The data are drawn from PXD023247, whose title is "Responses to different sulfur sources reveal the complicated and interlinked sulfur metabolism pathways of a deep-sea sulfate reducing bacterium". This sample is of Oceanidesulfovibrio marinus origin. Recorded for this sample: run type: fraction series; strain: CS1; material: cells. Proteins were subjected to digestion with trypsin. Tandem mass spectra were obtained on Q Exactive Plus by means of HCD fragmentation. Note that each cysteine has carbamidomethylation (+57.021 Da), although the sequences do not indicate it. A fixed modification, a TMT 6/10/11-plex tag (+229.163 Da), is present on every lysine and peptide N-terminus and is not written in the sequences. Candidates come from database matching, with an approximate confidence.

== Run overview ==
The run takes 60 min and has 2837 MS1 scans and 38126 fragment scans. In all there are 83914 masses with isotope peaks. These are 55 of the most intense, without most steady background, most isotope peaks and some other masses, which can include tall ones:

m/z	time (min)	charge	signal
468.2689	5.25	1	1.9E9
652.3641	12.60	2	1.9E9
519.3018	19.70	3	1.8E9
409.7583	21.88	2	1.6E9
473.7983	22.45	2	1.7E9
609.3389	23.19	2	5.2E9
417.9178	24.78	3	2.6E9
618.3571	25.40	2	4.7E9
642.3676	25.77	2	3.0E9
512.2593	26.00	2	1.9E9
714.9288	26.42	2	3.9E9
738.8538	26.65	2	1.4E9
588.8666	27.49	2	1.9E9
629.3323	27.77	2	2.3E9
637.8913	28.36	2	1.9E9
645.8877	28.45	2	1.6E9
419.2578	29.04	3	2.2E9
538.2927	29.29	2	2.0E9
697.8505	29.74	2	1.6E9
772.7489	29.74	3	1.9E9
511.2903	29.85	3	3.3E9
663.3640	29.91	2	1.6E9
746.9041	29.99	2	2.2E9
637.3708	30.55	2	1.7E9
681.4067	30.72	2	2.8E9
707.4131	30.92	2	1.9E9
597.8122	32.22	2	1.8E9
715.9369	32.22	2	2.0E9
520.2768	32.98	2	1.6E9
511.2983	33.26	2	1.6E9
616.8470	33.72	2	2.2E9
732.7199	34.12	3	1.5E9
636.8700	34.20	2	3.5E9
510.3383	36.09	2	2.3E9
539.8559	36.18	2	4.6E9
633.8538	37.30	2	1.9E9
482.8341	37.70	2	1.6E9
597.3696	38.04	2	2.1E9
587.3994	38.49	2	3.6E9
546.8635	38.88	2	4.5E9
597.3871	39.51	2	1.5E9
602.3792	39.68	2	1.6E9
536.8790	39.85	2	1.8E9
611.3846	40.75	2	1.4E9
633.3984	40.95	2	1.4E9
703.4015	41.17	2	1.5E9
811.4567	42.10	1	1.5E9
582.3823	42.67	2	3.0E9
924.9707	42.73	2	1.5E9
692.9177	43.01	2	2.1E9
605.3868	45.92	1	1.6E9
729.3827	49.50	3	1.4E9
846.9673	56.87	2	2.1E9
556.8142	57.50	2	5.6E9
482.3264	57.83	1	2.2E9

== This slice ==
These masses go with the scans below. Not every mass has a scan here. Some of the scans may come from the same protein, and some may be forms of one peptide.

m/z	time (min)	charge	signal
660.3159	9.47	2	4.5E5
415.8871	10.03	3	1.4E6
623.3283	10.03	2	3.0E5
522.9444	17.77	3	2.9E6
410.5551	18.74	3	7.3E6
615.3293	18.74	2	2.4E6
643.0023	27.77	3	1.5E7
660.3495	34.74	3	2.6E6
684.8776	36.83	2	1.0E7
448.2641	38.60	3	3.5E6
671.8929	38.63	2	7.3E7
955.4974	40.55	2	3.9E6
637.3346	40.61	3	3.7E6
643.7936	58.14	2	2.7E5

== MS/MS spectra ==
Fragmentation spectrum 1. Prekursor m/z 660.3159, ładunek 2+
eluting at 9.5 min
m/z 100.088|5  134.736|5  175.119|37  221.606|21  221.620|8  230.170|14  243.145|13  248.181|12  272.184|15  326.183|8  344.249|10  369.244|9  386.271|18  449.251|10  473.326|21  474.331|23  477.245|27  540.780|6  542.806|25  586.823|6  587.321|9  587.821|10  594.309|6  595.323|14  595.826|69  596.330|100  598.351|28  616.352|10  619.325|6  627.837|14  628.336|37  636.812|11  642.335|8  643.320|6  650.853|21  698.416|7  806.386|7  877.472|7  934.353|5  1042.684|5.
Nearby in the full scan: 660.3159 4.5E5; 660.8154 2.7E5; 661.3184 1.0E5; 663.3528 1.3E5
Assignments: nothing assigned
Possible peptides: unidentified

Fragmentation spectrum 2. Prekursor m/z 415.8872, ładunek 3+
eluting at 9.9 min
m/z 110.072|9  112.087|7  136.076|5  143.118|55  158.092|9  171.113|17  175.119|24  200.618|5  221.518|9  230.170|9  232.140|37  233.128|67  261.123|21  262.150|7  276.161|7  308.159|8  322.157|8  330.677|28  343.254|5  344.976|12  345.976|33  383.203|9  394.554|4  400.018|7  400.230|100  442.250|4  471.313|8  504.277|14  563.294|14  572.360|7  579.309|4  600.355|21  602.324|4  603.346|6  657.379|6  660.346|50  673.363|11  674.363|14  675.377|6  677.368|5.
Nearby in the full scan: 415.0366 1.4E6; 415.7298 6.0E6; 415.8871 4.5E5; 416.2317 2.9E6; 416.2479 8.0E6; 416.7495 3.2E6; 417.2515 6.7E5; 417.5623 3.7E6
Assignments:
m/z 175.12: y1
m/z 262.15: y2
m/z 504.28: y4
m/z 603.35: y5
m/z 322.16: b3^2
m/z 158.09: y1-17
m/z 442.25: b2-64
m/z 579.31: b3-64
m/z 394.55: precursor-64^3
m/z 110.07: imm H
m/z 112.09: imm R-17
m/z 230.17: tag ion
Possible peptides:
* M[+15.9949]EHVLESR: fairly confident
From: protein-glutamate O-methyltransferase (DQK91_06770, A0A6P1ZLQ4)

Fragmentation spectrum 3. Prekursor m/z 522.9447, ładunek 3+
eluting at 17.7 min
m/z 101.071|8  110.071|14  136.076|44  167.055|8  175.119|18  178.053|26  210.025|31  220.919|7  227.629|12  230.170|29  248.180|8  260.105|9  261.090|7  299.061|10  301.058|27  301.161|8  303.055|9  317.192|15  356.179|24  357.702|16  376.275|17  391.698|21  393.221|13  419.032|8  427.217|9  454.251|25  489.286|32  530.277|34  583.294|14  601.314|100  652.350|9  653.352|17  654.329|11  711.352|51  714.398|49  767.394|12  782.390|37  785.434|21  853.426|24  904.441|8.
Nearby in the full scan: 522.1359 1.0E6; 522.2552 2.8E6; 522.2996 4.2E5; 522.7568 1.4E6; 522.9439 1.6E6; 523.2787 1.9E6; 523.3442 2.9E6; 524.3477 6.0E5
Assignments:
m/z 175.12: y1
m/z 317.19: y3
m/z 454.25: y4
m/z 227.63: y4^2
m/z 583.29: y5
m/z 654.33: y6
m/z 711.35: y7
m/z 356.18: y7^2
m/z 782.39: y8
m/z 391.70: y8^2
m/z 853.43: y9
m/z 427.22: y9^2
m/z 530.28: b3
m/z 601.31: b4
m/z 714.40: b5
m/z 785.43: b6
m/z 110.07: imm H
m/z 230.17: tag ion
Possible peptides:
* NADALAAGAEHAAR: confident
From: 2-oxoacid:ferredoxin oxidoreductase subunit gamma (DQK91_04195, A0A6P1ZJW5)

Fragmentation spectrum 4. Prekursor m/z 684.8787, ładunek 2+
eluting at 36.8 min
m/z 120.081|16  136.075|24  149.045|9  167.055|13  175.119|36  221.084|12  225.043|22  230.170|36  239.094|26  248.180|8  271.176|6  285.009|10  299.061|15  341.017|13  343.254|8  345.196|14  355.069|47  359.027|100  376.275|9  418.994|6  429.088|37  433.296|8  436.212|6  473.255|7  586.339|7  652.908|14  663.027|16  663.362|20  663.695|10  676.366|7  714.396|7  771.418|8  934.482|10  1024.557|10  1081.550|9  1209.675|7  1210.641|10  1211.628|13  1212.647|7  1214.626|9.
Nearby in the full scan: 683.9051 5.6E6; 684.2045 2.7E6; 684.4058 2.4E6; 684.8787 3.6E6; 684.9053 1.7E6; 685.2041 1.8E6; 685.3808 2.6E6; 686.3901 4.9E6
Assignments:
m/z 175.12: y1
m/z 1024.56: y8
m/z 345.20: b1
m/z 473.26: b2
m/z 586.34: b3
m/z 714.40: b4
m/z 771.42: b5
m/z 934.48: b6
m/z 1081.55: b7
m/z 271.18: y2-17
m/z 676.37: precursor-17^2
m/z 120.08: imm F
m/z 136.08: imm Y
m/z 230.17: tag ion
Possible peptides:
* DQLQGYFIR: confident
From: protein-glutamate O-methyltransferase (DQK91_06770, A0A6P1ZLQ4)

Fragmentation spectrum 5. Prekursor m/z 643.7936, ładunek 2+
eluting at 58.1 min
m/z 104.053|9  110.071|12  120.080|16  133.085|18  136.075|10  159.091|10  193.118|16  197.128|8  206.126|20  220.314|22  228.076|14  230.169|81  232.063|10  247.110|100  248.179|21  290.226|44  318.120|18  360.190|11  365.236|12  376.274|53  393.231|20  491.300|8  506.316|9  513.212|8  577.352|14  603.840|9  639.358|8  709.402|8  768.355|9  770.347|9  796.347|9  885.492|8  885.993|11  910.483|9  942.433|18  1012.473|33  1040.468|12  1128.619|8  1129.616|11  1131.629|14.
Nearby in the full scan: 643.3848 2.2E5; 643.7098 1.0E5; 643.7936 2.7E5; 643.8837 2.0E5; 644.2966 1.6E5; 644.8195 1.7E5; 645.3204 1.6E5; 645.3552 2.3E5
Assignments: nothing assigned
Possible peptides: unassigned

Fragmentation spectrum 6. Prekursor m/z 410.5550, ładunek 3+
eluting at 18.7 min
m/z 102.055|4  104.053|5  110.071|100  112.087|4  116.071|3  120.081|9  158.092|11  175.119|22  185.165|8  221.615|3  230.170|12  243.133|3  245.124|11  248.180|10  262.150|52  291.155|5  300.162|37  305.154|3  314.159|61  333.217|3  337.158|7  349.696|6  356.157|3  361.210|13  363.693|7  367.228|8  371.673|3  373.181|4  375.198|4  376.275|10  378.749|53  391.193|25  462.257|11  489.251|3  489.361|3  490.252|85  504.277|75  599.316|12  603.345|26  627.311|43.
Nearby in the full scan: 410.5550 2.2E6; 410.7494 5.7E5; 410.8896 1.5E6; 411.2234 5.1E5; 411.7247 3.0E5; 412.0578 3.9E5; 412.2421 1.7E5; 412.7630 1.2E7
Relative to scan 2, the neutral mass is about 16.00 Da lighter. The peaks in common include that scan's y1, y2, y4 and y5. Moved by the same mass, divided by the ion's charge: that scan's b3^2 to 314.16.
Assignments:
m/z 175.12: y1
m/z 262.15: y2
m/z 391.19: y3
m/z 504.28: y4
m/z 603.35: y5
m/z 361.21: b1
m/z 490.25: b2
m/z 627.31: b3
m/z 314.16: b3^2
m/z 363.69: b4^2
m/z 158.09: y1-17
m/z 245.12: y2-17
m/z 373.18: y3-18
m/z 305.15: b3-18^2
m/z 333.22: a1
m/z 462.26: a2
m/z 599.32: a3
m/z 243.13: int LE
m/z 102.06: imm E
m/z 104.05: imm M
m/z 110.07: imm H
m/z 112.09: imm R-17
m/z 230.17: tag ion
Possible peptides:
* MEHVLESR: confident
From: protein-glutamate O-methyltransferase (DQK91_06770, A0A6P1ZLQ4)

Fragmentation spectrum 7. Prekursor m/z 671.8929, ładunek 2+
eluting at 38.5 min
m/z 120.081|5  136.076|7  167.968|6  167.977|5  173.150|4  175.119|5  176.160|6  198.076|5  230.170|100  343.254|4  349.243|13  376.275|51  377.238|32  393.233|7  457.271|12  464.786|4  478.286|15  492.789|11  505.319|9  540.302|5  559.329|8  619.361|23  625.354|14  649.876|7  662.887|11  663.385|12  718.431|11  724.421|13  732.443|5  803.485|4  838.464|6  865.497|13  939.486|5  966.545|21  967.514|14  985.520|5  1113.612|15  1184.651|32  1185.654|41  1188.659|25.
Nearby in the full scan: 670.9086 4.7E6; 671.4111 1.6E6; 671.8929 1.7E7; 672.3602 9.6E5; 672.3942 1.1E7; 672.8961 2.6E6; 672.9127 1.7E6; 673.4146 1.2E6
Assignments:
m/z 376.28: y1
m/z 505.32: y2
m/z 619.36: y3
m/z 718.43: y4
m/z 865.50: y5
m/z 966.55: y6
m/z 377.24: b1
m/z 478.29: b2
m/z 625.35: b3
m/z 724.42: b4
m/z 838.46: b5
m/z 967.51: b6
m/z 349.24: a1
m/z 662.89: precursor-18^2
m/z 663.39: precursor-17^2
m/z 120.08: imm F
m/z 230.17: tag ion
Possible peptides:
* FTFVNEK: fairly confident
From: protein-glutamate O-methyltransferase (DQK91_06770, A0A6P1ZLQ4)

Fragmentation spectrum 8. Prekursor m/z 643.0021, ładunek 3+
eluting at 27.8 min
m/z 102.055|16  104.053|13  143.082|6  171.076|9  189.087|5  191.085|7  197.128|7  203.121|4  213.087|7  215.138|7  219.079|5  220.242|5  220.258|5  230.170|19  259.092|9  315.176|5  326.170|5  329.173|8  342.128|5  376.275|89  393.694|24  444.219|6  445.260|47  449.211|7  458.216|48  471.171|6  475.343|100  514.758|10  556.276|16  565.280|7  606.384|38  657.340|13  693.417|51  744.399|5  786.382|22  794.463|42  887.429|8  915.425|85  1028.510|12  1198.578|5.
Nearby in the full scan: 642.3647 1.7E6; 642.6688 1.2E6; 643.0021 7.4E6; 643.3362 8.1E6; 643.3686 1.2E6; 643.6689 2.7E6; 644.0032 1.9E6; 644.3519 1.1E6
Assignments: nothing assigned
Possible peptides: unidentified

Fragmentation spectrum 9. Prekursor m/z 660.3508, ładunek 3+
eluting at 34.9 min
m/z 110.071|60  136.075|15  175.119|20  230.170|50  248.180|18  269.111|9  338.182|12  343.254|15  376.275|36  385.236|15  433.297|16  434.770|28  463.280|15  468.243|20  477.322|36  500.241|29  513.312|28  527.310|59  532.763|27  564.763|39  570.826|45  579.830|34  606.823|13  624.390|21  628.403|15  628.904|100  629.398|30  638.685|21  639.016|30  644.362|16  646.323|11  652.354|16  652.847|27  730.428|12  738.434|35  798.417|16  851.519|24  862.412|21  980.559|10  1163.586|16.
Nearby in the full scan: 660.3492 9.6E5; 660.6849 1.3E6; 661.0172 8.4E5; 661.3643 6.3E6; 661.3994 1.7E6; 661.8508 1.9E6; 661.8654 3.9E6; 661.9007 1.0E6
Assignments:
m/z 376.28: y1
m/z 477.32: y2
m/z 624.39: y3
m/z 738.43: y4
m/z 851.52: y5
m/z 980.56: y6
m/z 862.41: b5
m/z 500.24: b6^2
m/z 564.76: b7^2
m/z 798.42: b5-64
m/z 639.02: precursor-64^3
m/z 110.07: imm H
m/z 230.17: tag ion
Possible peptides:
* M[+15.9949]QDLEHELNFTK: confident
From: protein-glutamate O-methyltransferase (DQK91_06770, A0A6P1ZLQ4)

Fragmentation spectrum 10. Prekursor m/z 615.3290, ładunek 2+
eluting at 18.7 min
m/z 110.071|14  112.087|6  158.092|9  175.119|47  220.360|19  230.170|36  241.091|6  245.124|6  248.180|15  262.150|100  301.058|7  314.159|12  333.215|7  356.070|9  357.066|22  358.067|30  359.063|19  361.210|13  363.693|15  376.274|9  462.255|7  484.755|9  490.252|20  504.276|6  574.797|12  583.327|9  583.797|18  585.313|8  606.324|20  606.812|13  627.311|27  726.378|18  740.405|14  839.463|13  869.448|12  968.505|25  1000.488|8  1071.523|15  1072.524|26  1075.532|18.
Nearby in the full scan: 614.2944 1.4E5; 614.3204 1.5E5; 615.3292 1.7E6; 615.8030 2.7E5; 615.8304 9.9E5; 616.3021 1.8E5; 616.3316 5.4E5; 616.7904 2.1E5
Same neutral mass as scan 6, in a different charge state and at about the same time. Recurring here: that scan's b1, b2, b3, b4^2, y1, y2 and y4.
Assignments:
m/z 175.12: y1
m/z 262.15: y2
m/z 504.28: y4
m/z 740.41: y6
m/z 869.45: y7
m/z 361.21: b1
m/z 490.25: b2
m/z 627.31: b3
m/z 726.38: b4
m/z 363.69: b4^2
m/z 839.46: b5
m/z 968.51: b6
m/z 484.76: b6^2
m/z 158.09: y1-17
m/z 245.12: y2-17
m/z 333.22: a1
m/z 462.26: a2
m/z 606.32: precursor-18^2
m/z 606.81: precursor-17^2
m/z 110.07: imm H
m/z 112.09: imm R-17
m/z 230.17: tag ion
Possible peptides:
* MEHVLESR: confident
From: protein-glutamate O-methyltransferase (DQK91_06770, A0A6P1ZLQ4)

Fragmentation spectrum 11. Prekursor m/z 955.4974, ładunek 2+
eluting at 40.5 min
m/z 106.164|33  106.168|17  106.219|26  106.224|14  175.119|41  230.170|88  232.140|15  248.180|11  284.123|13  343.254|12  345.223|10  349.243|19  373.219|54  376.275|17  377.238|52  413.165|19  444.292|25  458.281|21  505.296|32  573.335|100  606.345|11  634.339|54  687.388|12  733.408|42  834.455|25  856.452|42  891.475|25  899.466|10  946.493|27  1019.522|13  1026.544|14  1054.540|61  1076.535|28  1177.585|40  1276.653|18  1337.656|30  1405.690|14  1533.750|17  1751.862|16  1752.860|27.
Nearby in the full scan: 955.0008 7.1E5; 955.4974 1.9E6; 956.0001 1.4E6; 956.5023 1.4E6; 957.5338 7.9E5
Assignments:
m/z 175.12: y1
m/z 232.14: y2
m/z 345.22: y3
m/z 444.29: y4
m/z 573.34: y5
m/z 856.45: y8
m/z 1019.52: y9
m/z 1076.54: y10
m/z 1177.59: y11
m/z 1276.65: y12
m/z 1405.69: y13
m/z 1533.75: y14
m/z 377.24: b1
m/z 505.30: b2
m/z 634.34: b3
m/z 733.41: b4
m/z 834.46: b5
m/z 891.48: b6
m/z 1054.54: b7
m/z 1337.66: b10
m/z 349.24: a1
m/z 606.35: a3
m/z 1026.54: a7
m/z 946.49: precursor-18^2
m/z 284.12: int PAD
m/z 413.17: int PADE
m/z 230.17: tag ion
Possible peptides:
* FQEVTGYPADEVIGR: confident
From: protein-glutamate O-methyltransferase (DQK91_06770, A0A6P1ZLQ4)

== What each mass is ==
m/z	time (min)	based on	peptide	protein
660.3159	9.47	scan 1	unassigned	-
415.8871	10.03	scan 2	M[+15.9949]EHVLESR	protein-glutamate O-methyltransferase (A0A6P1ZLQ4)
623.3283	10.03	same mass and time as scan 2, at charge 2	M[+15.9949]EHVLESR	protein-glutamate O-methyltransferase (A0A6P1ZLQ4)
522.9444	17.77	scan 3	NADALAAGAEHAAR	2-oxoacid:ferredoxin oxidoreductase subunit gamma (A0A6P1ZJW5)
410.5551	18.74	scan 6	MEHVLESR	protein-glutamate O-methyltransferase (A0A6P1ZLQ4)
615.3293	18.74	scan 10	MEHVLESR	protein-glutamate O-methyltransferase (A0A6P1ZLQ4)
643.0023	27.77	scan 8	unassigned	-
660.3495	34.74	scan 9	M[+15.9949]QDLEHELNFTK	protein-glutamate O-methyltransferase (A0A6P1ZLQ4)
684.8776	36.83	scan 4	DQLQGYFIR	protein-glutamate O-methyltransferase (A0A6P1ZLQ4)
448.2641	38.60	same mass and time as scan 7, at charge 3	FTFVNEK	protein-glutamate O-methyltransferase (A0A6P1ZLQ4)
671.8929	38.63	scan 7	FTFVNEK	protein-glutamate O-methyltransferase (A0A6P1ZLQ4)
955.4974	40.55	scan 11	FQEVTGYPADEVIGR	protein-glutamate O-methyltransferase (A0A6P1ZLQ4)
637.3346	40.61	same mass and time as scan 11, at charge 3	FQEVTGYPADEVIGR	protein-glutamate O-methyltransferase (A0A6P1ZLQ4)
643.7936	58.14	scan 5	unassigned	-

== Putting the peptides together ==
- Scans 2, 4, 6, 7, 9, 10 and 11: 5 peptides of protein-glutamate O-methyltransferase (DQK91_06770, A0A6P1ZLQ4). These scans cover residues 410-418, 686-697, 907-921, 1026-1032 and 1065-1072 of its 1257 residues.